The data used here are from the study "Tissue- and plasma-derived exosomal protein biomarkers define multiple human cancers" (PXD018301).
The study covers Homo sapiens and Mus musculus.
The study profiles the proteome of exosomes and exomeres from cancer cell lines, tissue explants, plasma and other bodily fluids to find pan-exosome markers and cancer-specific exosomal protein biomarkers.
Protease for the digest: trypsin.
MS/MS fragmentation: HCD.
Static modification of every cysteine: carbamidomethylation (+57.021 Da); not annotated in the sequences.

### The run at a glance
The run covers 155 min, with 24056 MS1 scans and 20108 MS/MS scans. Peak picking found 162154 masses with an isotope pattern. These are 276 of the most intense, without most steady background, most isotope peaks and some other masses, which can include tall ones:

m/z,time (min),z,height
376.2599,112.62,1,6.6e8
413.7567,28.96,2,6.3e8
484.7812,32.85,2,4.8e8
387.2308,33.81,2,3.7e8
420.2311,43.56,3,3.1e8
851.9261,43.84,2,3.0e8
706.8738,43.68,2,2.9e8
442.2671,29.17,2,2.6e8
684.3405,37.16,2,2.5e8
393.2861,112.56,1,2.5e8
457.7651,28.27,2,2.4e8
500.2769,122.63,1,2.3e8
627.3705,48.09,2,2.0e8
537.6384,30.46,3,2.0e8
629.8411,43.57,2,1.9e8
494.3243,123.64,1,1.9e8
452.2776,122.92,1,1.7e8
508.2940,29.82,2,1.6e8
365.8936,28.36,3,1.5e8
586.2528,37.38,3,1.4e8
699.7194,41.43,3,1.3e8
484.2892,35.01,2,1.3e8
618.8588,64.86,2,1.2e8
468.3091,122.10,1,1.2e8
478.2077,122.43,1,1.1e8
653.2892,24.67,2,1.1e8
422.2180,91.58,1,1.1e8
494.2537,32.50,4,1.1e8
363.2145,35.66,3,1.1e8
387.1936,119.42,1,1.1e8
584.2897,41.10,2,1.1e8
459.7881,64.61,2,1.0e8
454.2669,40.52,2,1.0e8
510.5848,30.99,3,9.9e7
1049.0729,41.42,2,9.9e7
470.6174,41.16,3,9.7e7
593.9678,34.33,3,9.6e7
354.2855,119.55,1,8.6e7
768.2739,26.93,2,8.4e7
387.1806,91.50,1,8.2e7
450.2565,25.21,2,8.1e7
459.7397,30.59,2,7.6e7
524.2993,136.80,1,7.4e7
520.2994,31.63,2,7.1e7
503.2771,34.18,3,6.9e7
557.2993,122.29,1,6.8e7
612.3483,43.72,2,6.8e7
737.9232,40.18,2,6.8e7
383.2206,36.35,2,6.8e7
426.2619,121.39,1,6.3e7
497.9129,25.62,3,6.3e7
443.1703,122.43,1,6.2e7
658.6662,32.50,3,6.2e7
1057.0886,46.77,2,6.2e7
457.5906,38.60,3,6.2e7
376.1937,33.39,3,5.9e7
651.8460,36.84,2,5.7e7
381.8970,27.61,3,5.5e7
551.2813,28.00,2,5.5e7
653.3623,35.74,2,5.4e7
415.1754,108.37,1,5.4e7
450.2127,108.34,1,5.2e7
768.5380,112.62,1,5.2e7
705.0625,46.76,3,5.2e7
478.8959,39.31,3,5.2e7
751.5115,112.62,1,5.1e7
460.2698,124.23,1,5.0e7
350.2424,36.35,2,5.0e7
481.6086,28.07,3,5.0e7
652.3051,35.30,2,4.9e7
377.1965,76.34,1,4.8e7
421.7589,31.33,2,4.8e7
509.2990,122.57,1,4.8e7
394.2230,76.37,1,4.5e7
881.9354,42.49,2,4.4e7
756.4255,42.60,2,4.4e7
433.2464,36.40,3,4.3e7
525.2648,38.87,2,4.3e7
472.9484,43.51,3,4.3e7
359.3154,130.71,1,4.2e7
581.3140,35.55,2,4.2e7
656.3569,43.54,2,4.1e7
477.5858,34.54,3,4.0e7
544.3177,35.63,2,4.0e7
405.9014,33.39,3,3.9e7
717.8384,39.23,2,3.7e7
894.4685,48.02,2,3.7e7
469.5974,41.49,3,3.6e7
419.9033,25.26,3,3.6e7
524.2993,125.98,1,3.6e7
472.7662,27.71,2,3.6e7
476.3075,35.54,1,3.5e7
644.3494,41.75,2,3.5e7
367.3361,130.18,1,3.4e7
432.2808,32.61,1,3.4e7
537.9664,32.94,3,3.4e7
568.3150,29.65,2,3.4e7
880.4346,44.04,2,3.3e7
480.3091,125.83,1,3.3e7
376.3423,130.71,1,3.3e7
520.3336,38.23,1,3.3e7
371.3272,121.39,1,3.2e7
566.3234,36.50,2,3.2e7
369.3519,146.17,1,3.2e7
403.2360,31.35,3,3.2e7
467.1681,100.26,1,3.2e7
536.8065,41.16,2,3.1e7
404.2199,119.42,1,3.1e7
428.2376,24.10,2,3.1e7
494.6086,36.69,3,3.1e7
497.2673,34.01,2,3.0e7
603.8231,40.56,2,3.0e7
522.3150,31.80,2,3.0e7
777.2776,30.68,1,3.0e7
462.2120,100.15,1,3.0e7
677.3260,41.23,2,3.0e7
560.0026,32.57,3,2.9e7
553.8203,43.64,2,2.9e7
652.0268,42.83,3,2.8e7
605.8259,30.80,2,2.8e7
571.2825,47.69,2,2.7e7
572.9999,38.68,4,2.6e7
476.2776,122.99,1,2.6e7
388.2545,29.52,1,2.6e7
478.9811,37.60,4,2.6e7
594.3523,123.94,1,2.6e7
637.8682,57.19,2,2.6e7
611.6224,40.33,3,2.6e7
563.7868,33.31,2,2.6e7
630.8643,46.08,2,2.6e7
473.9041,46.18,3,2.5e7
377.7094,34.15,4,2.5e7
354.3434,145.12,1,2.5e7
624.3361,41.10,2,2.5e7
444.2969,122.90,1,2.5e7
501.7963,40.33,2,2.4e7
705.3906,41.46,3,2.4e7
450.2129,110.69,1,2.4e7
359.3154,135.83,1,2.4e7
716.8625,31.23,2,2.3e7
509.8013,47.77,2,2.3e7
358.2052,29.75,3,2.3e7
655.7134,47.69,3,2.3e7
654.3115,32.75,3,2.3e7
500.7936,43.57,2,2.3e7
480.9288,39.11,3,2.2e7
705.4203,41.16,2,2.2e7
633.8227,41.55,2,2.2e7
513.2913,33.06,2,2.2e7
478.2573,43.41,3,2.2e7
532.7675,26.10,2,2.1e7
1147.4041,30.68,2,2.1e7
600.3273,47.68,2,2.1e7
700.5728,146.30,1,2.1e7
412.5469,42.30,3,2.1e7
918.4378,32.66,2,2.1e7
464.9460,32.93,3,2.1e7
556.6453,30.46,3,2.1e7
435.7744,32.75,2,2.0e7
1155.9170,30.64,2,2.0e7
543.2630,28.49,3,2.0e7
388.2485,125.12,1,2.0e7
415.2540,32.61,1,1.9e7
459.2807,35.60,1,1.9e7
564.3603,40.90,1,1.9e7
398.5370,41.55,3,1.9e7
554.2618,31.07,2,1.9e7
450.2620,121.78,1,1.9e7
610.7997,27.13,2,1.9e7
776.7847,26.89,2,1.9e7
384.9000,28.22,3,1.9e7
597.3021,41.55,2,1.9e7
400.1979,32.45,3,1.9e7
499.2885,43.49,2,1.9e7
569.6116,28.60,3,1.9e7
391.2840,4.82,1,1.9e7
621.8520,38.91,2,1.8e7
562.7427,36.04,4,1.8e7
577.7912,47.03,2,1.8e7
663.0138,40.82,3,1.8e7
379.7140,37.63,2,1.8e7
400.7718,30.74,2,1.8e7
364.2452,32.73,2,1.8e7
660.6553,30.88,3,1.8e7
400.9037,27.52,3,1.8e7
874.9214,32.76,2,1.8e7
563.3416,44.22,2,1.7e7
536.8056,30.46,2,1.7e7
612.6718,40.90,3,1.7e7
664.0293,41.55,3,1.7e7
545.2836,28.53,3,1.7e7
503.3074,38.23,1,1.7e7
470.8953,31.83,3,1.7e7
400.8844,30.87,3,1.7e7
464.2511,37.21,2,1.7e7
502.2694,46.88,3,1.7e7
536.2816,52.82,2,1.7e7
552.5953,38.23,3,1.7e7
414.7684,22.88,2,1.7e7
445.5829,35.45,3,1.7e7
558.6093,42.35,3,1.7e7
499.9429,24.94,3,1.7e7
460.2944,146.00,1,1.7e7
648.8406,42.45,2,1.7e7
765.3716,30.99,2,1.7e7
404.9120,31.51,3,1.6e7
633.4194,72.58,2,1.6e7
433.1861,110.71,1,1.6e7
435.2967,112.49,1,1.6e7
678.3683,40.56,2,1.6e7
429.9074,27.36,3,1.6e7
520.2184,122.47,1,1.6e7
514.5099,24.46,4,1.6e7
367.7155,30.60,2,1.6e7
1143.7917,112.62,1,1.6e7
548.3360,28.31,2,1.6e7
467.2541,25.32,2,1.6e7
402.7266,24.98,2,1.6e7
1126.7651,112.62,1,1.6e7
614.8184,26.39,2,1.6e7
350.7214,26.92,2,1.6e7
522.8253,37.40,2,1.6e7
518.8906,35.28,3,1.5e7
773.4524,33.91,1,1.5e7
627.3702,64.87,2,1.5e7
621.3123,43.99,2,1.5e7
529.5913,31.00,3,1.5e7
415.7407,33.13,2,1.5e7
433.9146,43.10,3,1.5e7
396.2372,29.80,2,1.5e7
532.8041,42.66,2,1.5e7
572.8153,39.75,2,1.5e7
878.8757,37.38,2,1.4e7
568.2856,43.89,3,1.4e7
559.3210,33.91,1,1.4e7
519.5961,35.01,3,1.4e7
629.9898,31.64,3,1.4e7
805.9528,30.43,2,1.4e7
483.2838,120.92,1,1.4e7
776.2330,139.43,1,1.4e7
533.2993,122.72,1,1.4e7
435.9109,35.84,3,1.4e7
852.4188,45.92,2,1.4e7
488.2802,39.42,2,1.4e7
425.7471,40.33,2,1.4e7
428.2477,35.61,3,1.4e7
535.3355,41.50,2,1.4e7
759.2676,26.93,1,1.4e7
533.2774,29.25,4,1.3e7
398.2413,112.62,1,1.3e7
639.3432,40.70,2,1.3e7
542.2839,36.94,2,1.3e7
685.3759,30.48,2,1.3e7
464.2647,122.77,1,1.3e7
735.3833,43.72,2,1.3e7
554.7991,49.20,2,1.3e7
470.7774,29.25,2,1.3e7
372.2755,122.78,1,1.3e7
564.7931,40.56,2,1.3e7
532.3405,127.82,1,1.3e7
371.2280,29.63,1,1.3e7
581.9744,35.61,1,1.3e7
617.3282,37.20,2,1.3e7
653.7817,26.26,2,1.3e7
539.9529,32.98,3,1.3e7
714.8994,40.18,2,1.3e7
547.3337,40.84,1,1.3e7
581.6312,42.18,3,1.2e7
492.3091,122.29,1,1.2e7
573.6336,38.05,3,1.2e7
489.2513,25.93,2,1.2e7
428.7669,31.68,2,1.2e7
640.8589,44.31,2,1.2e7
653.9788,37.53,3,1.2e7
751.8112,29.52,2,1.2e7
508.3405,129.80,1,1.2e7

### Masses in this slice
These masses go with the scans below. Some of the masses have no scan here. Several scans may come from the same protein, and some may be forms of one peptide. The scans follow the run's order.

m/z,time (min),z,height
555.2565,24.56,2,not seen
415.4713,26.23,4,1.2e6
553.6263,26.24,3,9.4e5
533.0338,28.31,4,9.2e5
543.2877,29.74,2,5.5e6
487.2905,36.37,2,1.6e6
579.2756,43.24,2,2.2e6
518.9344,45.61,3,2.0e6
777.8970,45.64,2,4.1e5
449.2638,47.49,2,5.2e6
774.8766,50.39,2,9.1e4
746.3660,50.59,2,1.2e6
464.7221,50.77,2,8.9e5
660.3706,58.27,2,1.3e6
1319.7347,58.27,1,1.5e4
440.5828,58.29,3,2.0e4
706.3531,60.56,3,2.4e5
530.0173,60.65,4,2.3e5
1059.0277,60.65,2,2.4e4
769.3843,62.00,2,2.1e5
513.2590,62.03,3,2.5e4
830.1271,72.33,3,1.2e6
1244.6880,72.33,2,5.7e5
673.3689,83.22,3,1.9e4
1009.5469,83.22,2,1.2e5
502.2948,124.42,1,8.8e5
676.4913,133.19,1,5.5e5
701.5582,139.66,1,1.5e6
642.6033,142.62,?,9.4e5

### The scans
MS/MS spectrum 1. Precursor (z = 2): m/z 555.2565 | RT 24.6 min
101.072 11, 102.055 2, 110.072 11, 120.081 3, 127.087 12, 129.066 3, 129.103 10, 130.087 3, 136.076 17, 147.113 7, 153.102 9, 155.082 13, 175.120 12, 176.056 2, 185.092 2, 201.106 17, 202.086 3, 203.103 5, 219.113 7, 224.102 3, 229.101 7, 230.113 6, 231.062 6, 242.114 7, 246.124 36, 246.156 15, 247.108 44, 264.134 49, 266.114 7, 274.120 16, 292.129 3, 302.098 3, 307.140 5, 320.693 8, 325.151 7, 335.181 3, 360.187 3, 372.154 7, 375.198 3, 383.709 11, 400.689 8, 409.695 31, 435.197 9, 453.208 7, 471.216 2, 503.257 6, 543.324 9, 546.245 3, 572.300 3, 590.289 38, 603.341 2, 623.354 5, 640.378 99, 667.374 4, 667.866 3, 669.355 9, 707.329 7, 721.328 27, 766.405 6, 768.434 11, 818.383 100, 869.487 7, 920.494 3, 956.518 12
Sequences that fit: {"QYPMSQEAR": 0.99}
Fragment assignments: 101.072 -> a1 | 102.055 -> imm. E | 136.076 -> imm. Y | 175.120 -> y1 | 201.106 -> internal PM-CO | 229.101 -> internal PM | 246.156 -> y2 | 264.134 -> a2 | 274.120 -> b2-H2O | 292.129 -> b2 | 372.154 -> b3-NH3 | 375.198 -> y3 | 400.689 -> y7-H2O++ | 409.695 -> y7++ | 503.257 -> y4 | 546.245 -> precursor-H2O++ | 590.289 -> y5 | 721.328 -> y6 | 818.383 -> y7

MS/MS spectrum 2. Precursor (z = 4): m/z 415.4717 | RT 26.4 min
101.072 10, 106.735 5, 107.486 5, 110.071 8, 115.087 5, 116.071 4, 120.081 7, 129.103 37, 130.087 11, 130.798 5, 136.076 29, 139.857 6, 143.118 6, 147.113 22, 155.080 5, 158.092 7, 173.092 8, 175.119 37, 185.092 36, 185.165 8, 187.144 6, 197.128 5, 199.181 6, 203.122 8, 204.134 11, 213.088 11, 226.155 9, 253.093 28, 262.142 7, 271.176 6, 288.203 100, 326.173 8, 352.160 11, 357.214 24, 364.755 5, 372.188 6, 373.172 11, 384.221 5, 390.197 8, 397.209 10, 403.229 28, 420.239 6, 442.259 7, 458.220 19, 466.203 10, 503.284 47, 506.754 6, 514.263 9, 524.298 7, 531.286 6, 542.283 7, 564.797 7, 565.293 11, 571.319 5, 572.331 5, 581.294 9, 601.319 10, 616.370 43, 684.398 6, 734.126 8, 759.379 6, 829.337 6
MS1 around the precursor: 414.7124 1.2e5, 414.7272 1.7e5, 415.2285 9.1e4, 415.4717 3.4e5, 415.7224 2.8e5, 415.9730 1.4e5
Sequences that fit: {"KPGTNDYRPVQDLR": 0.99}
Fragment assignments: 101.072 -> imm. Q | 136.076 -> imm. Y | 158.092 -> y1-NH3 | 175.119 -> y1 | 226.155 -> b2 | 271.176 -> y2-NH3 | 288.203 -> y2 | 384.221 -> b4 | 403.229 -> y3 | 442.259 -> y7++ | 458.220 -> b8-NH3++ | 506.754 -> b9-NH3++ | 514.263 -> y4-NH3 | 531.286 -> y4 | 564.797 -> b10++ | 581.294 -> y9++

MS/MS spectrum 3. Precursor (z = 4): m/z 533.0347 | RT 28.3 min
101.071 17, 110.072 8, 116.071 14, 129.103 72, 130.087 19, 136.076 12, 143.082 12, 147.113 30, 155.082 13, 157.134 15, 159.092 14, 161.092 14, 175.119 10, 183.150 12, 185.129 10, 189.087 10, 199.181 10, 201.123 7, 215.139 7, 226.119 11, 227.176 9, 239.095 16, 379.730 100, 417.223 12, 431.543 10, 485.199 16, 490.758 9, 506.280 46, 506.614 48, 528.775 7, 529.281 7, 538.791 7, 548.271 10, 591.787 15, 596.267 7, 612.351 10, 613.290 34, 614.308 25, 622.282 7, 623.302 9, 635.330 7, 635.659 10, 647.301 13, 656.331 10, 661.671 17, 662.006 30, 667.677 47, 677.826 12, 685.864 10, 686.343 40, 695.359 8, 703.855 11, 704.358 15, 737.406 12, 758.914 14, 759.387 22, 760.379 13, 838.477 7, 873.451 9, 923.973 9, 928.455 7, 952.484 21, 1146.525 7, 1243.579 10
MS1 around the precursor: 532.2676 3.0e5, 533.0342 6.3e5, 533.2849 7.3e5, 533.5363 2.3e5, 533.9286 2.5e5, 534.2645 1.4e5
Sequences that fit: {"KPGTNDYRPVQDLREVNK": 0.90}
Fragment assignments: 101.071 -> imm. Q | 129.103 -> y1-H2O | 130.087 -> y1-NH3 | 136.076 -> imm. Y | 147.113 -> y1 | 379.730 -> y6++ | 417.223 -> internal YRP | 485.199 -> internal PGTND | 506.280 -> y12+++ | 506.614 -> y12+++ isotope | 528.775 -> precursor-NH3++++ | 596.267 -> b6-NH3 | 613.290 -> b6 | 635.330 -> y16+++ | 635.659 -> y16+++ isotope | 661.671 -> b17+++ | 662.006 -> b17+++ isotope | 667.677 -> y17+++ | 677.826 -> b12-NH3++ | 686.343 -> b12++ | 758.914 -> y12++ | 873.451 -> y14++ | 923.973 -> y15++ | 952.484 -> y16++

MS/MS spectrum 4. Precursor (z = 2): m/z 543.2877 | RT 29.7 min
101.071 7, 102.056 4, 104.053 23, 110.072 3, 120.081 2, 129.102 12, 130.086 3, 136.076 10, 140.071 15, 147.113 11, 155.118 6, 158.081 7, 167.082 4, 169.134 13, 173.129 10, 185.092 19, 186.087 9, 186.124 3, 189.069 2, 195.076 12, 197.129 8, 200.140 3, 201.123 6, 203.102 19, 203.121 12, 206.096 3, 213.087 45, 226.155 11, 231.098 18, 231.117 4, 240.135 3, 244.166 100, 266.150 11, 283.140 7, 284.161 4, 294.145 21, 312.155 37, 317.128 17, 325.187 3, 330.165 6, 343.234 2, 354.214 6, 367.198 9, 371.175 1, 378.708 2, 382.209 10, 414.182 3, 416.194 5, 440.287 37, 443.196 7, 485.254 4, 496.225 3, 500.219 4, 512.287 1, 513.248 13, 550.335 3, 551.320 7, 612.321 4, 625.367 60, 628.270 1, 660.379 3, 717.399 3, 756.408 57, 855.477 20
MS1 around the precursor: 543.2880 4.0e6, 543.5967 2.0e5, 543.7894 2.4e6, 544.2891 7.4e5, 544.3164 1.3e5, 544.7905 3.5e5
Sequences that fit: {"ETVMGQPVPK": 0.99}
Fragment assignments: 101.071 -> imm. Q | 102.056 -> a1 | 104.053 -> imm. M | 129.102 -> y1-H2O | 130.086 -> y1-NH3 | 147.113 -> y1 | 169.134 -> internal PV-CO | 173.129 -> internal TV-CO | 186.087 -> internal GQ | 189.069 -> internal MG | 197.129 -> internal PV | 201.123 -> internal TV | 203.102 -> a2 | 203.121 -> internal VM-CO | 213.087 -> b2-H2O | 226.155 -> y2-H2O | 231.098 -> b2 | 231.117 -> internal VM | 244.166 -> y2 | 283.140 -> internal GQP | 312.155 -> b3-H2O | 317.128 -> internal MGQ | 325.187 -> internal QPV | 330.165 -> b3 | 343.234 -> y3 | 378.708 -> y7++ | 382.209 -> internal GQPV | 414.182 -> internal MGQP | 416.194 -> internal VMGQ | 440.287 -> y4 | 443.196 -> b4-H2O | 500.219 -> b5-H2O | 551.320 -> y5-NH3 | 625.367 -> y6 | 628.270 -> b6-H2O | 756.408 -> y7 | 855.477 -> y8

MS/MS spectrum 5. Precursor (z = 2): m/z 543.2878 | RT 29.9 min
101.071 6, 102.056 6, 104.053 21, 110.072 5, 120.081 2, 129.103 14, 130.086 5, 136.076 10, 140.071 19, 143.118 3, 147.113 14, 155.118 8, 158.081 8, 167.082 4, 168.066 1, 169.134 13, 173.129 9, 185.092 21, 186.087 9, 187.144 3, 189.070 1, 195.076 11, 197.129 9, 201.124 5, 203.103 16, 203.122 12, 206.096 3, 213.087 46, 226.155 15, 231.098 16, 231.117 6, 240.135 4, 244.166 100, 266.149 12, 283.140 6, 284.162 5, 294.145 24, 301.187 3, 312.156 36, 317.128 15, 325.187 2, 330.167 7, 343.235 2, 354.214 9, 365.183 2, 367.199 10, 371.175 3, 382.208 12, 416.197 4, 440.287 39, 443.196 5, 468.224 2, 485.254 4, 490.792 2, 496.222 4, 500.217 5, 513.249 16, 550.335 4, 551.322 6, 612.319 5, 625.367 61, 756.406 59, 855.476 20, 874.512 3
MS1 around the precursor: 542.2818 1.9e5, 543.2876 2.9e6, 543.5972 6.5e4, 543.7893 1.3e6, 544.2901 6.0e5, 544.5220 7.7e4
Same precursor as scan 4 and at about the same time. Recurring here: scan 4's b3, y1, y2, y3, y4, y6, y7 and y8.
Sequences that fit: {"ETVMGQPVPK": 0.99}
Fragment assignments: 101.071 -> imm. Q | 102.056 -> a1 | 104.053 -> imm. M | 129.103 -> y1-H2O | 130.086 -> y1-NH3 | 147.113 -> y1 | 169.134 -> internal PV-CO | 173.129 -> internal TV-CO | 186.087 -> internal GQ | 189.070 -> internal MG | 197.129 -> internal PV | 201.124 -> internal TV | 203.103 -> a2 | 203.122 -> internal VM-CO | 213.087 -> b2-H2O | 226.155 -> y2-H2O | 231.098 -> b2 | 231.117 -> internal VM | 244.166 -> y2 | 283.140 -> internal GQP | 312.156 -> b3-H2O | 317.128 -> internal MGQ | 325.187 -> internal QPV | 330.167 -> b3 | 343.235 -> y3 | 382.208 -> internal GQPV | 416.197 -> internal VMGQ | 440.287 -> y4 | 443.196 -> b4-H2O | 500.217 -> b5-H2O | 551.322 -> y5-NH3 | 625.367 -> y6 | 756.406 -> y7 | 855.476 -> y8

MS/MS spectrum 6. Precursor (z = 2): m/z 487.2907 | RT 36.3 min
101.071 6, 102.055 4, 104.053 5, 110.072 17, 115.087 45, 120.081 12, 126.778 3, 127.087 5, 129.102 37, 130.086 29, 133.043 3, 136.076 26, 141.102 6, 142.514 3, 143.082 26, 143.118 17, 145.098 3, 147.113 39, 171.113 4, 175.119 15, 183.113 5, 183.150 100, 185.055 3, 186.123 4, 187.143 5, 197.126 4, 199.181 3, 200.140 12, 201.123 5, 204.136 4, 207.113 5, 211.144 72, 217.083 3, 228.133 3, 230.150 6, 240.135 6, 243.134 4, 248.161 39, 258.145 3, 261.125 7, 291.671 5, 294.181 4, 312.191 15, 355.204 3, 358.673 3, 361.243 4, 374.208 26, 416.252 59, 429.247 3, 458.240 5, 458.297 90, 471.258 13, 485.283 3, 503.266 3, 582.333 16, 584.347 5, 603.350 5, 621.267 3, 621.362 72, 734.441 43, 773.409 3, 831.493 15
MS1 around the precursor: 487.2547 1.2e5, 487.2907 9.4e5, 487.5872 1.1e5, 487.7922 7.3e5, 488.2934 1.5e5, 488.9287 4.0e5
Sequences that fit: {"AAPLYPLTK": 0.99}
Fragment assignments: 115.087 -> a2 | 129.102 -> y1-H2O | 130.086 -> y1-NH3 | 136.076 -> imm. Y | 143.082 -> b2 | 147.113 -> y1 | 183.150 -> internal PL-CO | 211.144 -> internal PL | 230.150 -> y2-H2O | 240.135 -> b3 | 248.161 -> y2 | 261.125 -> internal YP | 294.181 -> internal PLT-H2O | 312.191 -> internal PLT | 361.243 -> y3 | 374.208 -> internal PLY | 416.252 -> y7++ | 458.297 -> y4 | 471.258 -> internal PLYP | 584.347 -> internal PLYPL | 603.350 -> y5-H2O | 621.362 -> y5 | 734.441 -> y6 | 831.493 -> y7

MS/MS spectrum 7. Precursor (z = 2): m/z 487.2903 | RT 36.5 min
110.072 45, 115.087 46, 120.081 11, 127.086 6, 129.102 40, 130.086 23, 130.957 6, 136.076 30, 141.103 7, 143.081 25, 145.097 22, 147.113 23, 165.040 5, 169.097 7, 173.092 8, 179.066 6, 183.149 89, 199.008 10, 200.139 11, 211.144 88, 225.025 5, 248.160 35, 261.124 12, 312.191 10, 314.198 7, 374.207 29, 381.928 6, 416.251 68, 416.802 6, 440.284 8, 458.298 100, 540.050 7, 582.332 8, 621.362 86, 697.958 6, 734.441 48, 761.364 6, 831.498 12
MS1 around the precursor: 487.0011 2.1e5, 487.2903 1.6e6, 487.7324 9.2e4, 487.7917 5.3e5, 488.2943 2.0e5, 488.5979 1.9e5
The same precursor as scan 6 and at about the same time. The peaks in common include that scan's b2, y1, y2, y4, y5, y6, y7 and y7++.
Sequences that fit: {"AAPLYPLTK": 0.99}
Fragment assignments: 115.087 -> a2 | 129.102 -> y1-H2O | 130.086 -> y1-NH3 | 136.076 -> imm. Y | 141.103 -> internal AP-CO | 143.081 -> b2 | 147.113 -> y1 | 169.097 -> internal AP | 183.149 -> internal PL-CO | 211.144 -> internal PL | 248.160 -> y2 | 261.124 -> internal YP | 312.191 -> internal PLT | 374.207 -> internal PLY | 416.251 -> y7++ | 440.284 -> y4-H2O | 458.298 -> y4 | 621.362 -> y5 | 734.441 -> y6 | 831.498 -> y7

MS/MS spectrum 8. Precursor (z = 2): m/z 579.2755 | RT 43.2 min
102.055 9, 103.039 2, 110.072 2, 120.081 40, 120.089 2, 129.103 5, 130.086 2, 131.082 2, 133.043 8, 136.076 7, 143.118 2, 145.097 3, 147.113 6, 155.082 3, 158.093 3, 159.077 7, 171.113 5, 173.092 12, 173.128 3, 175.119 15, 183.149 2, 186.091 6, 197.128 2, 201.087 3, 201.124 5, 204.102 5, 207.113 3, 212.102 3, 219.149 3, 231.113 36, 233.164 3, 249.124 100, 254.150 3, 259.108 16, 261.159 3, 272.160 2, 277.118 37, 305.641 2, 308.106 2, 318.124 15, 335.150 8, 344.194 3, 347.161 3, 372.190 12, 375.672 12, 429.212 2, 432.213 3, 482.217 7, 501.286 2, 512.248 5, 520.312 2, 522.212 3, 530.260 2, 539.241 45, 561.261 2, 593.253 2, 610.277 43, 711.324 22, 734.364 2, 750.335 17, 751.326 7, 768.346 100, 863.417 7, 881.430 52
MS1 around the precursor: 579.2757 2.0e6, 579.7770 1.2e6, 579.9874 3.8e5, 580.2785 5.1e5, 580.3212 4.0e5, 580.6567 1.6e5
Sequences that fit: {"EFLGTAGFCR": 0.99}
Fragment assignments: 102.055 -> a1 | 120.081 -> imm. F | 131.082 -> internal GT-CO | 133.043 -> imm. C(cam) | 143.118 -> internal LG-CO | 145.097 -> internal TA-CO | 155.082 -> internal TA-H2O | 158.093 -> y1-NH3 | 159.077 -> internal GT | 171.113 -> internal LG | 173.092 -> internal TA | 175.119 -> y1 | 233.164 -> internal FL-CO | 249.124 -> a2 | 254.150 -> internal LGT-H2O | 259.108 -> b2-H2O | 261.159 -> internal FL | 272.160 -> internal LGT | 277.118 -> b2 | 305.641 -> y5++ | 308.106 -> internal FC | 318.124 -> y2-NH3 | 335.150 -> y2 | 347.161 -> y6-H2O++ | 372.190 -> b3-H2O | 375.672 -> y7-H2O++ | 429.212 -> b4-H2O | 432.213 -> y8-H2O++ | 482.217 -> y3 | 522.212 -> y4-NH3 | 530.260 -> b5-H2O | 539.241 -> y4 | 593.253 -> y5-NH3 | 610.277 -> y5 | 711.324 -> y6 | 750.335 -> y7-H2O | 751.326 -> y7-NH3 | 768.346 -> y7 | 863.417 -> y8-H2O | 881.430 -> y8

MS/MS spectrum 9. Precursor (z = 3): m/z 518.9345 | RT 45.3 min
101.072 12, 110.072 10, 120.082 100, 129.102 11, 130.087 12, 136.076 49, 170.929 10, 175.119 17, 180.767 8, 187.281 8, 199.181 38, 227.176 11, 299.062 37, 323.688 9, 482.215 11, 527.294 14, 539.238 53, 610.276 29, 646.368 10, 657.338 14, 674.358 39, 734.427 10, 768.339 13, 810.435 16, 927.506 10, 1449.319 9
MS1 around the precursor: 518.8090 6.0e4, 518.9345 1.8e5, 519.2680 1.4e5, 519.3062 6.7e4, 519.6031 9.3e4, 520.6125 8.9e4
Compared with scan 8, this peptide measures about 397.25 Da heavier. Shared peaks include that scan's y1, y3, y4, y5 and y7. Shifted by that mass: that scan's b2 to 674.358 (b5 here).
Sequences that fit: {"QLREFLGTAGFCR": 0.99}
Fragment assignments: 101.072 -> a1 | 120.082 -> imm. F | 175.119 -> y1 | 482.215 -> y3 | 527.294 -> b4 | 539.238 -> y4 | 610.276 -> y5 | 646.368 -> a5 | 657.338 -> b5-NH3 | 674.358 -> b5 | 768.339 -> y7 | 927.506 -> b8-H2O

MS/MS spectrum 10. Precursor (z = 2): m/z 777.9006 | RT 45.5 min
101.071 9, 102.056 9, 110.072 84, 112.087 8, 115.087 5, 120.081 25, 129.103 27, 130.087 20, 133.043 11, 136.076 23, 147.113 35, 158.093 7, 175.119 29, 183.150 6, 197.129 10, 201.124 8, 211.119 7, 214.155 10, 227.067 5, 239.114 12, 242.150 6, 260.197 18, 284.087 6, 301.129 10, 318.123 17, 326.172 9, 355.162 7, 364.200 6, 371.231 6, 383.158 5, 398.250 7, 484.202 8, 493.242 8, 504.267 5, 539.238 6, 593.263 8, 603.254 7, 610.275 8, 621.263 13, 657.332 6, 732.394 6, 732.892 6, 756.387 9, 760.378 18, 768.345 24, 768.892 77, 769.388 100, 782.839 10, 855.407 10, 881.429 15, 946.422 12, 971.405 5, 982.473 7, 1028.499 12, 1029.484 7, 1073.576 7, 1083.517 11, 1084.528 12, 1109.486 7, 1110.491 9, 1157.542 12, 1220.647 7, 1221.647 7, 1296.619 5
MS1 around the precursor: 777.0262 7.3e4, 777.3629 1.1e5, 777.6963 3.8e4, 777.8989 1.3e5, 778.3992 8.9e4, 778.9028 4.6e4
The same neutral mass as scan 9, in a different charge state and at about the same time. The peaks in common include that scan's y1, y4, y5 and y7.
Sequences that fit: {"QLREFLGTAGFCR": 0.99}
Fragment assignments: 101.071 -> a1 | 102.056 -> imm. E | 112.087 -> imm. R-NH3 | 120.081 -> imm. F | 133.043 -> imm. C(cam) | 158.093 -> y1-NH3 | 175.119 -> y1 | 214.155 -> a2 | 242.150 -> b2 | 318.123 -> y2-NH3 | 398.250 -> b3 | 539.238 -> y4 | 610.275 -> y5 | 657.332 -> y11++ | 768.345 -> y7 | 768.892 -> precursor-H2O++ | 769.388 -> precursor-NH3++ | 881.429 -> y8 | 1028.499 -> y9 | 1073.576 -> b10 | 1157.542 -> y10 | 1220.647 -> b11 | 1221.647 -> b11 isotope | 1296.619 -> y11-NH3

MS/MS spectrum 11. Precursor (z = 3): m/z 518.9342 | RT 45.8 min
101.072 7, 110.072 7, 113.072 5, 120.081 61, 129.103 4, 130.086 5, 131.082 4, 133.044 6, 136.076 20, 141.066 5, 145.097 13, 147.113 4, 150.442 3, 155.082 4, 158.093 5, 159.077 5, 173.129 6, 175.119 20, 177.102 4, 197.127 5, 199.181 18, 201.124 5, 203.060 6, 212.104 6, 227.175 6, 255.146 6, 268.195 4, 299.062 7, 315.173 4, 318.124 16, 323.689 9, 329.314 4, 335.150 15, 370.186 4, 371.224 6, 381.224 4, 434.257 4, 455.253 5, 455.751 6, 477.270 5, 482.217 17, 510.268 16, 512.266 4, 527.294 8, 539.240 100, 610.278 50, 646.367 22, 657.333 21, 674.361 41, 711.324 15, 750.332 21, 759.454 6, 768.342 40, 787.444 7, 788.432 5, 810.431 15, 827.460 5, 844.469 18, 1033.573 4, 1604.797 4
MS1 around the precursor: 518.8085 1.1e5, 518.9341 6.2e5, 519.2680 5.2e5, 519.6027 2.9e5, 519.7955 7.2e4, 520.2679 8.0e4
The same precursor as scan 9. Shared peaks include that scan's b4, b5, y1, y3, y4, y5 and y7.
Sequences that fit: {"QLREFLGTAGFCR": 0.99}
Fragment assignments: 101.072 -> a1 | 120.081 -> imm. F | 131.082 -> internal GT-CO | 133.044 -> imm. C(cam) | 141.066 -> internal GT-H2O | 158.093 -> y1-NH3 | 159.077 -> internal GT | 175.119 -> y1 | 255.146 -> b4-H2O++ | 318.124 -> y2-NH3 | 335.150 -> y2 | 381.224 -> b3-NH3 | 482.217 -> y3 | 510.268 -> b4-NH3 | 527.294 -> b4 | 539.240 -> y4 | 610.278 -> y5 | 646.367 -> a5 | 674.361 -> b5 | 711.324 -> y6 | 750.332 -> y7-H2O | 759.454 -> a6 | 768.342 -> y7 | 787.444 -> b6 | 844.469 -> b7

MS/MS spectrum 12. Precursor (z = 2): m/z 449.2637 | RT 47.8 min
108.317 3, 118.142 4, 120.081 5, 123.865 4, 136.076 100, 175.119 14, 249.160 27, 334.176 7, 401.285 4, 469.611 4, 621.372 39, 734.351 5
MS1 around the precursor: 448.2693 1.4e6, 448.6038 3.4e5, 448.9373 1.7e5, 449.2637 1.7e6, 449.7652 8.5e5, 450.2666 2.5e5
Sequences that fit: {"YLGYLLR": 0.75, "another sequence or form": 0.25}
Fragment assignments: 136.076 -> imm. Y | 175.119 -> y1 | 249.160 -> a2 | 334.176 -> b3 | 401.285 -> y3 | 621.372 -> y5

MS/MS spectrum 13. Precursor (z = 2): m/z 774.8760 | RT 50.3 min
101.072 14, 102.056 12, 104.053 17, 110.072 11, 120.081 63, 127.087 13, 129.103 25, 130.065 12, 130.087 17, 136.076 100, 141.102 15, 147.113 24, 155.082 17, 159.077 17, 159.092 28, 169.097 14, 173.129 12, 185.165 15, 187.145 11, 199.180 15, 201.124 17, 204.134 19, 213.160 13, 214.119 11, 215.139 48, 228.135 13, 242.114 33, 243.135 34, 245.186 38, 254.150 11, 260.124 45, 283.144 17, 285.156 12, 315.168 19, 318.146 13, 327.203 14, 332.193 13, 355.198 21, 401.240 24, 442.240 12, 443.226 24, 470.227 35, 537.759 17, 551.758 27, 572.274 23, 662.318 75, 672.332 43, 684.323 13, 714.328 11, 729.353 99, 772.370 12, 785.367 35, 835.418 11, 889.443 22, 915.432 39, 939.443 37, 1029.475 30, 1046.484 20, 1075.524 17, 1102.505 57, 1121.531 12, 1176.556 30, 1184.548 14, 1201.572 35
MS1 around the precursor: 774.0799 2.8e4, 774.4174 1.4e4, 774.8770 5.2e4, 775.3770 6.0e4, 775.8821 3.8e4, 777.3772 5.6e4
Sequences that fit: not identified

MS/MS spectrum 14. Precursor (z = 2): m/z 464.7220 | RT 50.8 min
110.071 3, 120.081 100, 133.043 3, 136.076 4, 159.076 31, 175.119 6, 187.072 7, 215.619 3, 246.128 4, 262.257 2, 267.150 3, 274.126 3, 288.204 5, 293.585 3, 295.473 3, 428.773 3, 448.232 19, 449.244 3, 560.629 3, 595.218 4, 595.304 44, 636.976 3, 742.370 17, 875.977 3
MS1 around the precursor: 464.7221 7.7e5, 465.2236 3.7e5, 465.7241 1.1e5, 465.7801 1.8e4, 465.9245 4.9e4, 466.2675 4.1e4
Sequences that fit: {"DAFFCLR": 0.99}
Fragment assignments: 120.081 -> imm. F | 133.043 -> imm. C(cam) | 159.076 -> a2 | 175.119 -> y1 | 187.072 -> b2 | 288.204 -> y2 | 448.232 -> y3 | 595.304 -> y4 | 742.370 -> y5

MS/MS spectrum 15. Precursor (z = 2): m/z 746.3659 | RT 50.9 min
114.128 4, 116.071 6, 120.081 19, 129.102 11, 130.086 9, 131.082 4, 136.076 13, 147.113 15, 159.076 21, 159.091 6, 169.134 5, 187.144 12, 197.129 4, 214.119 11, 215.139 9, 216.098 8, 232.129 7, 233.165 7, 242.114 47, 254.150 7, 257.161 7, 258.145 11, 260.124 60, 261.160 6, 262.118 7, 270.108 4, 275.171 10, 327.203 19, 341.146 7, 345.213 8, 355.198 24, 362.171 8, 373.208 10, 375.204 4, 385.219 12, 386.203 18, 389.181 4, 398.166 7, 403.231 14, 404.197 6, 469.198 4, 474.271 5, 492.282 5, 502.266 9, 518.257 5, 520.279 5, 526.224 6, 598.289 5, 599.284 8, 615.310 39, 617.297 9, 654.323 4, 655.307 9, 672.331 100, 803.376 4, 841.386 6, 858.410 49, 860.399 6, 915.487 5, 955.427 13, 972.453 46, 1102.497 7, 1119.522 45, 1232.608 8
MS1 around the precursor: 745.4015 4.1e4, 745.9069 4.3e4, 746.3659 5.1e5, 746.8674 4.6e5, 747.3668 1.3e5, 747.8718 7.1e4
Sequences that fit: {"TGTLFNWGPDQQK": 0.99}
Fragment assignments: 120.081 -> imm. F | 129.102 -> y1-H2O | 130.086 -> y1-NH3 | 131.082 -> a2 | 147.113 -> y1 | 159.076 -> b2 | 159.091 -> imm. W | 187.144 -> internal TL-CO | 197.129 -> internal TL-H2O | 215.139 -> internal TL | 232.129 -> a3 | 233.165 -> internal LF-CO | 242.114 -> b3-H2O | 257.161 -> y2-H2O | 258.145 -> y2-NH3 | 260.124 -> b3 | 261.160 -> internal LF | 262.118 -> internal FN | 270.108 -> internal GPD | 275.171 -> y2 | 341.146 -> internal PDQ | 345.213 -> a4 | 355.198 -> b4-H2O | 373.208 -> b4 | 375.204 -> internal LFN | 385.219 -> y3-H2O | 386.203 -> y3-NH3 | 398.166 -> internal GPDQ | 403.231 -> y3 | 492.282 -> a5 | 502.266 -> b5-H2O | 518.257 -> y4 | 520.279 -> b5 | 598.289 -> y5-NH3 | 615.310 -> y5 | 617.297 -> b6-NH3 | 654.323 -> y6-H2O | 655.307 -> y6-NH3 | 672.331 -> y6 | 803.376 -> b7-NH3 | 841.386 -> y7-NH3 | 858.410 -> y7 | 860.399 -> b8-NH3 | 955.427 -> y8-NH3 | 972.453 -> y8 | 1102.497 -> y9-NH3 | 1119.522 -> y9 | 1232.608 -> y10

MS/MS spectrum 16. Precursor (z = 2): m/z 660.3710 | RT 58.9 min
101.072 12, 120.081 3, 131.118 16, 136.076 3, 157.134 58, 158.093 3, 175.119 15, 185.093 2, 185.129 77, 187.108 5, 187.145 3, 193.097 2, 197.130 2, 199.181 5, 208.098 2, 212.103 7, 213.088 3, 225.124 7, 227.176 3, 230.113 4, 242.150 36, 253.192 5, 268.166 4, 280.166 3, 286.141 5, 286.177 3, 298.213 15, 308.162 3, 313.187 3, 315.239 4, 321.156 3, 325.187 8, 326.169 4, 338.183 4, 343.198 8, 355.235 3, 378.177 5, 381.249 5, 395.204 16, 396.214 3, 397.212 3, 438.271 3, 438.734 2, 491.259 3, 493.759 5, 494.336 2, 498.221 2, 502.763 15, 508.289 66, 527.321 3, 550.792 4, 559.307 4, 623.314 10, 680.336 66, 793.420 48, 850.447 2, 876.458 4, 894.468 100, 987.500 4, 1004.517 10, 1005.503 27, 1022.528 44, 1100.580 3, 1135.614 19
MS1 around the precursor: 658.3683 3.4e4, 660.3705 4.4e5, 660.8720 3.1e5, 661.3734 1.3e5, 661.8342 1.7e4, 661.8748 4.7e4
Sequences that fit: {"ALLQTLGDLGYR": 0.99}
Fragment assignments: 101.072 -> imm. Q | 136.076 -> imm. Y | 157.134 -> a2 | 158.093 -> y1-NH3 | 175.119 -> y1 | 185.129 -> b2 | 199.181 -> internal LL-CO | 212.103 -> internal QT-H2O | 227.176 -> internal LL | 230.113 -> internal QT | 242.150 -> internal LQ | 286.141 -> internal LGD | 298.213 -> b3 | 321.156 -> y2-NH3 | 325.187 -> internal LQT-H2O | 338.183 -> y2 | 343.198 -> internal LQT | 355.235 -> internal LLQ | 378.177 -> y3-NH3 | 395.204 -> y3 | 397.212 -> y7++ | 438.734 -> y8-H2O++ | 491.259 -> y4-NH3 | 502.763 -> y9-H2O++ | 508.289 -> y4 | 527.321 -> b5 | 559.307 -> y10-H2O++ | 623.314 -> y5 | 680.336 -> y6 | 793.420 -> y7 | 876.458 -> y8-H2O | 894.468 -> y8 | 1004.517 -> y9-H2O | 1005.503 -> y9-NH3 | 1022.528 -> y9 | 1135.614 -> y10

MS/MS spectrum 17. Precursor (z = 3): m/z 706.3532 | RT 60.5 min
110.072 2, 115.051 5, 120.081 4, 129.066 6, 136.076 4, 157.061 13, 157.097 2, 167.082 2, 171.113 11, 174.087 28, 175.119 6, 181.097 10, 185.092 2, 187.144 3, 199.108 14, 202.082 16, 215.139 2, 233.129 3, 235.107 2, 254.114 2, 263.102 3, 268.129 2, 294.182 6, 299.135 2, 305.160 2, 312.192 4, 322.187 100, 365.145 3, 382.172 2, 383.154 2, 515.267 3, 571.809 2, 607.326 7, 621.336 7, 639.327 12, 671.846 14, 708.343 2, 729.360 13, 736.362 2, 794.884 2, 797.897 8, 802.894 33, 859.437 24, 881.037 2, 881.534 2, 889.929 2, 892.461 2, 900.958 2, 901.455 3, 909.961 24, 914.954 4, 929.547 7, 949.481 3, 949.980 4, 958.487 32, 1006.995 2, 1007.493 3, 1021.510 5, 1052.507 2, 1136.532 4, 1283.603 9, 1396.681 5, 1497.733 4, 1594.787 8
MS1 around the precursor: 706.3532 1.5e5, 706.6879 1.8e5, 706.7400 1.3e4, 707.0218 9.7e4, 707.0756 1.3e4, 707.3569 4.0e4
Sequences that fit: {"NSPTLFDEALHRDLADFR": 0.99}
Fragment assignments: 110.072 -> imm. H | 120.081 -> imm. F | 157.097 -> internal SP-CO | 167.082 -> internal SP-H2O | 171.113 -> internal PT-CO | 174.087 -> a2 | 175.119 -> y1 | 181.097 -> internal PT-H2O | 185.092 -> internal SP | 187.144 -> internal TL-CO | 199.108 -> internal PT | 202.082 -> b2 | 215.139 -> internal TL | 235.107 -> internal FD-CO | 263.102 -> internal FD | 294.182 -> internal PTL-H2O | 299.135 -> b3 | 305.160 -> y2-NH3 | 312.192 -> internal PTL | 322.187 -> y2 | 382.172 -> b4-H2O | 383.154 -> b4-NH3 | 515.267 -> y8++ | 571.809 -> y9++ | 607.326 -> y10++ | 621.336 -> y5 | 639.327 -> y16+++ | 671.846 -> y11++ | 729.360 -> y12++ | 736.362 -> y6 | 802.894 -> y13++ | 859.437 -> y14++ | 889.929 -> b16-NH3++ | 892.461 -> y7 | 900.958 -> y15-H2O++ | 901.455 -> y15-NH3++ | 909.961 -> y15++ | 949.481 -> y16-H2O++ | 949.980 -> y16-NH3++ | 958.487 -> y16++

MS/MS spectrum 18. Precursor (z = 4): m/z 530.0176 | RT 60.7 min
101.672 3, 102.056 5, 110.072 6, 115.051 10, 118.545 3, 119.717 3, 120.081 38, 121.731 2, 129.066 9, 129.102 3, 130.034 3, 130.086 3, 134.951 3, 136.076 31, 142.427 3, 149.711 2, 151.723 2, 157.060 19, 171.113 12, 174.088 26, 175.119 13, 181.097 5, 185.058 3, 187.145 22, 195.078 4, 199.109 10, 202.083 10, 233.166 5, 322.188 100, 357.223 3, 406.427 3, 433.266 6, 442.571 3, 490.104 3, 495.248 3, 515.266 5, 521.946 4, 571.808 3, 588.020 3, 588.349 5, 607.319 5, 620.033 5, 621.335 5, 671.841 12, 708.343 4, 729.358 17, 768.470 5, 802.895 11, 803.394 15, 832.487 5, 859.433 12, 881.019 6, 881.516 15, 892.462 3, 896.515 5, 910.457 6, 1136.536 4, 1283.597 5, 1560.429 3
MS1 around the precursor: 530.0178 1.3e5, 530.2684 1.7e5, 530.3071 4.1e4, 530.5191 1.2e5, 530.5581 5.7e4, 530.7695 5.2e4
Same neutral mass as scan 17, at another charge and at about the same time. Recurring here: scan 17's y7, y8++, y9++, y10++, y11++, y12++, y13++ and y14++.
Sequences that fit: {"NSPTLFDEALHRDLADFR": 0.99}
Fragment assignments: 102.056 -> imm. E | 110.072 -> imm. H | 120.081 -> imm. F | 171.113 -> internal PT-CO | 174.088 -> a2 | 175.119 -> y1 | 181.097 -> internal PT-H2O | 185.058 -> b2-NH3 | 199.109 -> internal PT | 202.083 -> b2 | 322.188 -> y2 | 495.248 -> b5-H2O | 515.266 -> y8++ | 571.808 -> y9++ | 607.319 -> y10++ | 621.335 -> y5 | 671.841 -> y11++ | 729.358 -> y12++ | 802.895 -> y13++ | 803.394 -> y13++ isotope | 859.433 -> y14++ | 892.462 -> y7

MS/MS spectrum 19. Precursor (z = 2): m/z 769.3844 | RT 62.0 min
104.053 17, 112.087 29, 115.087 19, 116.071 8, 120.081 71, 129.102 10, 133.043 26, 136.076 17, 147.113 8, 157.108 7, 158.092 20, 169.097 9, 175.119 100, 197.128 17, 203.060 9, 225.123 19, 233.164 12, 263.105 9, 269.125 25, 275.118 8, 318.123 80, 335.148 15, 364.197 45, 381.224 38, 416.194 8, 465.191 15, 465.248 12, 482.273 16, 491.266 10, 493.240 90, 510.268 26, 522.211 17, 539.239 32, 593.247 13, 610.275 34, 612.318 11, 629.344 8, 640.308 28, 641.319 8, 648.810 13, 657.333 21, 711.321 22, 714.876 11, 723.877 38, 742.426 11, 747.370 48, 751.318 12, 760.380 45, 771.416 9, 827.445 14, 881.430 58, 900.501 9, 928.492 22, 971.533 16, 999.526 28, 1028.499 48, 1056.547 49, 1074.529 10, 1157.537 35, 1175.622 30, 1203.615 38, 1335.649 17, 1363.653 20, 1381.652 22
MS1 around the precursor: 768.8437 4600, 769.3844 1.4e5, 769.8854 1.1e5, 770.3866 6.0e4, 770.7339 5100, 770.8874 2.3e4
Against scan 11, this peptide measures about 17.03 Da lighter. The peaks in common include scan 11's y1, y2, y4, y5 and y6. Moved by the same mass: that scan's b4 to 510.268, b5 to 657.333, b7 to 827.445.
Sequences that fit: {"[Gln->pyro-Glu]-QLREFLGTAGFCR": 0.99}
Fragment assignments: 112.087 -> imm. R-NH3 | 120.081 -> imm. F | 133.043 -> imm. C(cam) | 157.108 -> y1-H2O | 158.092 -> y1-NH3 | 175.119 -> y1 | 197.128 -> a2 | 225.123 -> b2 | 318.123 -> y2-NH3 | 335.148 -> y2 | 364.197 -> b3-NH3 | 381.224 -> b3 | 465.191 -> y3-NH3 | 482.273 -> a4 | 491.266 -> b9-H2O++ | 493.240 -> b4-NH3 | 510.268 -> b4 | 522.211 -> y4-NH3 | 539.239 -> y4 | 593.247 -> y5-NH3 | 610.275 -> y5 | 629.344 -> a5 | 640.308 -> b5-NH3 | 648.810 -> y11-NH3++ | 657.333 -> b5 | 711.321 -> y6 | 751.318 -> y7-NH3 | 760.380 -> precursor-H2O++ | 827.445 -> b7 | 881.430 -> y8 | 928.492 -> b8 | 971.533 -> a9 | 999.526 -> b9 | 1028.499 -> y9 | 1056.547 -> b10 | 1157.537 -> y10 | 1175.622 -> a11 | 1203.615 -> b11 | 1335.649 -> a12 | 1363.653 -> b12

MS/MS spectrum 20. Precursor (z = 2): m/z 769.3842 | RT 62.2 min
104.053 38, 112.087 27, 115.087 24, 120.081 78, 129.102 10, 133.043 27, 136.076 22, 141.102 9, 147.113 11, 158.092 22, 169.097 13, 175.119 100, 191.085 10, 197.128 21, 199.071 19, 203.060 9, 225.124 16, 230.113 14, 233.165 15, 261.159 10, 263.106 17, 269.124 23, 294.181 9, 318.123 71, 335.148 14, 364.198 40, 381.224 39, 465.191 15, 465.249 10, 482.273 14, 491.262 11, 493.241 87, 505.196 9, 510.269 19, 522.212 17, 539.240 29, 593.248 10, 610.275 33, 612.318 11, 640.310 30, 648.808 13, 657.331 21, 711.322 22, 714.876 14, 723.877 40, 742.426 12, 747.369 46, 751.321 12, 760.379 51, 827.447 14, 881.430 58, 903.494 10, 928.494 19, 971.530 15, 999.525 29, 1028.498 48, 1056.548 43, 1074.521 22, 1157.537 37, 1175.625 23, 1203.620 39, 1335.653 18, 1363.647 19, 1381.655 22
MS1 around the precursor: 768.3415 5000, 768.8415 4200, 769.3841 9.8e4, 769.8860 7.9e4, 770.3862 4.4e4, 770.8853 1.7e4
Same precursor as scan 19 and at about the same time. The peaks in common include scan 19's y1, y2, y4, y5, y6, y8, y9 and y10.
Sequences that fit: {"[Gln->pyro-Glu]-QLREFLGTAGFCR": 0.99}
Fragment assignments: 112.087 -> imm. R-NH3 | 120.081 -> imm. F | 133.043 -> imm. C(cam) | 158.092 -> y1-NH3 | 175.119 -> y1 | 197.128 -> a2 | 225.124 -> b2 | 230.113 -> internal GTA | 233.165 -> internal FL-CO | 261.159 -> internal FL | 318.123 -> y2-NH3 | 335.148 -> y2 | 364.198 -> b3-NH3 | 381.224 -> b3 | 465.191 -> y3-NH3 | 482.273 -> a4 | 491.262 -> b9-H2O++ | 493.241 -> b4-NH3 | 510.269 -> b4 | 522.212 -> y4-NH3 | 539.240 -> y4 | 593.248 -> y5-NH3 | 610.275 -> y5 | 640.310 -> b5-NH3 | 648.808 -> y11-NH3++ | 657.331 -> b5 | 711.322 -> y6 | 751.321 -> y7-NH3 | 760.379 -> precursor-H2O++ | 827.447 -> b7 | 881.430 -> y8 | 928.494 -> b8 | 971.530 -> a9 | 999.525 -> b9 | 1028.498 -> y9 | 1056.548 -> b10 | 1157.537 -> y10 | 1175.625 -> a11 | 1203.620 -> b11 | 1335.653 -> a12 | 1363.647 -> b12

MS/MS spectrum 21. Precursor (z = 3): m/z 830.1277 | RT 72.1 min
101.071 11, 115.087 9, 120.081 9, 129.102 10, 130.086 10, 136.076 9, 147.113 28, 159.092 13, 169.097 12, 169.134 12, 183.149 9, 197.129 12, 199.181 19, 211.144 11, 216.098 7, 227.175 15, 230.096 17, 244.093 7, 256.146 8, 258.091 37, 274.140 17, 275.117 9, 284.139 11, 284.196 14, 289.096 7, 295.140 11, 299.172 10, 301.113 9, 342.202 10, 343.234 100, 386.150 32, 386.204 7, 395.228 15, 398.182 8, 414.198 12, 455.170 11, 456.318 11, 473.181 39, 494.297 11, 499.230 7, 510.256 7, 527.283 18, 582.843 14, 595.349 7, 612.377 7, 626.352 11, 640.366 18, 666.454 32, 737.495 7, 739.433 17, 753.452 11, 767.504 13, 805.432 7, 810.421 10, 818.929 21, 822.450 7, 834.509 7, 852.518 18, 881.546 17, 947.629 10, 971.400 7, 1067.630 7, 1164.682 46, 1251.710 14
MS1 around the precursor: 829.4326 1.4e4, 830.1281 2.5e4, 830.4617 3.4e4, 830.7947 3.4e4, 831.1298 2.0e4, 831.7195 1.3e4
Sequences that fit: {"LLDQGILVPCQSPWNTPLLPVK": 0.99}
Fragment assignments: 101.071 -> imm. Q | 129.102 -> y1-H2O | 130.086 -> y1-NH3 | 147.113 -> y1 | 159.092 -> imm. W | 169.134 -> internal VP-CO | 183.149 -> internal PL-CO | 197.129 -> internal VP | 199.181 -> a2 | 211.144 -> internal PL | 216.098 -> internal QS | 227.175 -> b2 | 230.096 -> internal PC-CO | 244.093 -> internal DQ | 256.146 -> internal PW-CO | 258.091 -> internal PC | 284.139 -> internal PW | 284.196 -> internal GIL | 289.096 -> internal CQ | 299.172 -> internal QGI | 301.113 -> internal DQG | 342.202 -> b3 | 343.234 -> y3 | 386.150 -> internal PCQ | 398.182 -> internal PWN | 414.198 -> internal LDQG | 456.318 -> y4 | 473.181 -> internal PCQS | 499.230 -> internal QSPW | 510.256 -> b5-NH3 | 527.283 -> b5 | 582.843 -> y10++ | 640.366 -> b6 | 666.454 -> y6 | 753.452 -> b7 | 767.504 -> y7 | 810.421 -> y14-NH3++ | 818.929 -> y14++ | 834.509 -> b8-H2O | 852.518 -> b8 | 881.546 -> y8 | 1067.630 -> y9 | 1164.682 -> y10 | 1251.710 -> y11

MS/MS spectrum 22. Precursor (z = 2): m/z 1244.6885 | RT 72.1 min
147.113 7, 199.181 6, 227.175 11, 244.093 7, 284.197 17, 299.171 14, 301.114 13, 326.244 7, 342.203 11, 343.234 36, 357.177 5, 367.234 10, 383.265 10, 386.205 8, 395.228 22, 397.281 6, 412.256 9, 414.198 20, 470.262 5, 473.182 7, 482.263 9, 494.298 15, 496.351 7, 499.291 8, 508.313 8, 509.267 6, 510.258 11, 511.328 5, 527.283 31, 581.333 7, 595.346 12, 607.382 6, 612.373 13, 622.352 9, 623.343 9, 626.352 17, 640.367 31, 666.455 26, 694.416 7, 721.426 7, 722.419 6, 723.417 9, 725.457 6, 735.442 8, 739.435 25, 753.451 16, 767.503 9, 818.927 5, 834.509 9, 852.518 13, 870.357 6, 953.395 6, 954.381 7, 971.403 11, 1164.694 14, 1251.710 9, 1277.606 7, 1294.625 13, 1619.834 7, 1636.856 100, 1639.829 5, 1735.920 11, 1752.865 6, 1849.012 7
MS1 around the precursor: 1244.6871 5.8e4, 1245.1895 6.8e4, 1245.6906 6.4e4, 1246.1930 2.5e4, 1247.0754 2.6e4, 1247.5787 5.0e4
Same neutral mass as scan 21, at another charge and at about the same time. Shared peaks include that scan's b7, b8, y1, y3, y6, y7, y11 and y14++.
Sequences that fit: {"LLDQGILVPCQSPWNTPLLPVK": 0.99}
Fragment assignments: 147.113 -> y1 | 199.181 -> a2 | 227.175 -> b2 | 244.093 -> internal DQ | 284.197 -> internal GIL | 299.171 -> internal QGI | 301.114 -> internal DQG | 326.244 -> internal ILV | 342.203 -> b3 | 343.234 -> y3 | 357.177 -> internal LDQ | 383.265 -> internal GILV | 412.256 -> internal QGIL | 414.198 -> internal LDQG | 470.262 -> b4 | 473.182 -> internal PCQS | 499.291 -> a5 | 509.267 -> b5-H2O | 510.258 -> b5-NH3 | 527.283 -> b5 | 612.373 -> a6 | 622.352 -> b6-H2O | 623.343 -> b6-NH3 | 626.352 -> y11++ | 640.367 -> b6 | 666.455 -> y6 | 725.457 -> a7 | 735.442 -> b7-H2O | 753.451 -> b7 | 767.503 -> y7 | 818.927 -> y14++ | 834.509 -> b8-H2O | 852.518 -> b8 | 1251.710 -> y11 | 1619.834 -> y14-NH3 | 1636.856 -> y14 | 1735.920 -> y15 | 1849.012 -> y16

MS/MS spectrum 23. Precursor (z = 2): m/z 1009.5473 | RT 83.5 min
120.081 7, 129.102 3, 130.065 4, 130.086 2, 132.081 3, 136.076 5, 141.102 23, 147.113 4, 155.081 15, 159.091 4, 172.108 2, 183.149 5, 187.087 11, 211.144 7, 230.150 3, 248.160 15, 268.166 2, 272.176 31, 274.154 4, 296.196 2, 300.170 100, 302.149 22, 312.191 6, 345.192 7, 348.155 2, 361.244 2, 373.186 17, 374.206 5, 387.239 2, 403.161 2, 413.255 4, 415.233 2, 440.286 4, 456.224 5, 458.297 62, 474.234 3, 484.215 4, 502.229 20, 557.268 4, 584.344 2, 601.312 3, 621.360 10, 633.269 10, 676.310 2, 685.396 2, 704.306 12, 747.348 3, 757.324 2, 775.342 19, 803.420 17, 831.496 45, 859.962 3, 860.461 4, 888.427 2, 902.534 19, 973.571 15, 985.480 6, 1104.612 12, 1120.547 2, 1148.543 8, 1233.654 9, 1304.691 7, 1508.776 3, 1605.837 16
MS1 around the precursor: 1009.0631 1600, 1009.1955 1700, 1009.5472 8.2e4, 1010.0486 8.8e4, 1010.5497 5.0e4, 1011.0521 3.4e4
Compared with scan 6, the neutral mass is about 1044.51 Da heavier. The peaks in common include that scan's y1, y2, y3, y4, y5 and y7.
Sequences that fit: {"LWIPGFAEMAAPLYPLTK": 0.99}
Fragment assignments: 120.081 -> imm. F | 129.102 -> y1-H2O | 130.086 -> y1-NH3 | 136.076 -> imm. Y | 147.113 -> y1 | 155.081 -> internal PG | 159.091 -> imm. W | 183.149 -> internal IP-CO | 211.144 -> internal IP | 230.150 -> y2-H2O | 248.160 -> y2 | 268.166 -> internal IPG | 272.176 -> a2 | 300.170 -> b2 | 302.149 -> internal PGF | 312.191 -> internal PLT | 348.155 -> internal FAE | 361.244 -> y3 | 373.186 -> internal PGFA | 374.206 -> internal PLY | 403.161 -> internal AEMA | 413.255 -> b3 | 415.233 -> internal IPGF | 440.286 -> y4-H2O | 458.297 -> y4 | 502.229 -> internal PGFAE | 584.344 -> internal PLYPL | 621.360 -> y5 | 633.269 -> internal PGFAEM | 685.396 -> internal PLYPLT | 803.420 -> y15++ | 831.496 -> y7 | 859.962 -> y16++ | 860.461 -> y16++ isotope | 902.534 -> y8 | 973.571 -> y9 | 1104.612 -> y10 | 1233.654 -> y11 | 1304.691 -> y12 | 1508.776 -> y14 | 1605.837 -> y15

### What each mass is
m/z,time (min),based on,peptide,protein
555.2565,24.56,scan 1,QYPMSQEAR,Gag-Pol polyprotein (Q1KYL9)
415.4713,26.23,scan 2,KPGTNDYRPVQDLR,Gag-Pol polyprotein (Q1KYL9)
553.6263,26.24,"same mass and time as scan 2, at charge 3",KPGTNDYRPVQDLR,Gag-Pol polyprotein (Q1KYL9)
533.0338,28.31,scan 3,KPGTNDYRPVQDLREVNK,Gag-Pol polyprotein (Q1KYL9)
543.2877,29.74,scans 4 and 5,ETVMGQPVPK,Gag-Pol polyprotein (Q1KYL9)
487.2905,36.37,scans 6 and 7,AAPLYPLTK,Gag-Pol polyprotein (Q1KYL9)
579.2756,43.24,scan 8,EFLGTAGFCR,Gag-Pol polyprotein (Q1KYL9)
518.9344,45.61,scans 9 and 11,QLREFLGTAGFCR,Gag-Pol polyprotein (Q1KYL9)
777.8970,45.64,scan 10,QLREFLGTAGFCR,Gag-Pol polyprotein (Q1KYL9)
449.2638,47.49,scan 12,YLGYLLR (uncertain),"Gag-Pol polyprotein (Q1KYL9), if the peptide is right"
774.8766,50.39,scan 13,unassigned,-
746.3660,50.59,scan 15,TGTLFNWGPDQQK,Gag-Pol polyprotein (Q1KYL9)
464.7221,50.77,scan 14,DAFFCLR,Gag-Pol polyprotein (Q1KYL9)
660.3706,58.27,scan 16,ALLQTLGDLGYR,Gag-Pol polyprotein (Q1KYL9)
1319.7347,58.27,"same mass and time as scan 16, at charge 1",ALLQTLGDLGYR,Gag-Pol polyprotein (Q1KYL9)
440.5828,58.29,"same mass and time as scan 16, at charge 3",ALLQTLGDLGYR,Gag-Pol polyprotein (Q1KYL9)
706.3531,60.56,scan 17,NSPTLFDEALHRDLADFR,Gag-Pol polyprotein (Q1KYL9)
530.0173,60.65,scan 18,NSPTLFDEALHRDLADFR,Gag-Pol polyprotein (Q1KYL9)
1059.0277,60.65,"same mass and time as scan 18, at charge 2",NSPTLFDEALHRDLADFR,Gag-Pol polyprotein (Q1KYL9)
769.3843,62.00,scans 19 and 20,[Gln->pyro-Glu]-QLREFLGTAGFCR,Gag-Pol polyprotein (Q1KYL9)
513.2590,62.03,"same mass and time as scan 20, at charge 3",[Gln->pyro-Glu]-QLREFLGTAGFCR,Gag-Pol polyprotein (Q1KYL9)
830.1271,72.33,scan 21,LLDQGILVPCQSPWNTPLLPVK,Gag-Pol polyprotein (Q1KYL9)
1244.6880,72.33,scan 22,LLDQGILVPCQSPWNTPLLPVK,Gag-Pol polyprotein (Q1KYL9)
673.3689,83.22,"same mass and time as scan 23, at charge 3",LWIPGFAEMAAPLYPLTK,Gag-Pol polyprotein (Q1KYL9)
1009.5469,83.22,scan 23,LWIPGFAEMAAPLYPLTK,Gag-Pol polyprotein (Q1KYL9)
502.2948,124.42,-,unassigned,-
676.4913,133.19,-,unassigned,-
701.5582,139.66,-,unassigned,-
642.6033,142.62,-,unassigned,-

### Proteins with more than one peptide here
- Scans 1, 2, 3, 4, 5, 6, 7, 8, 9, 10, 11, 14, 15, 16, 17, 18, 19, 20, 21, 22 and 23: 13 peptides of Gag-Pol polyprotein (Q1KYL9, Mus musculus). These scans cover residues 721-729, 739-778, 811-817, 852-869, 900-911, 944-953 and 957-1000 of its 1734 residues. Scan 12 may belong here too.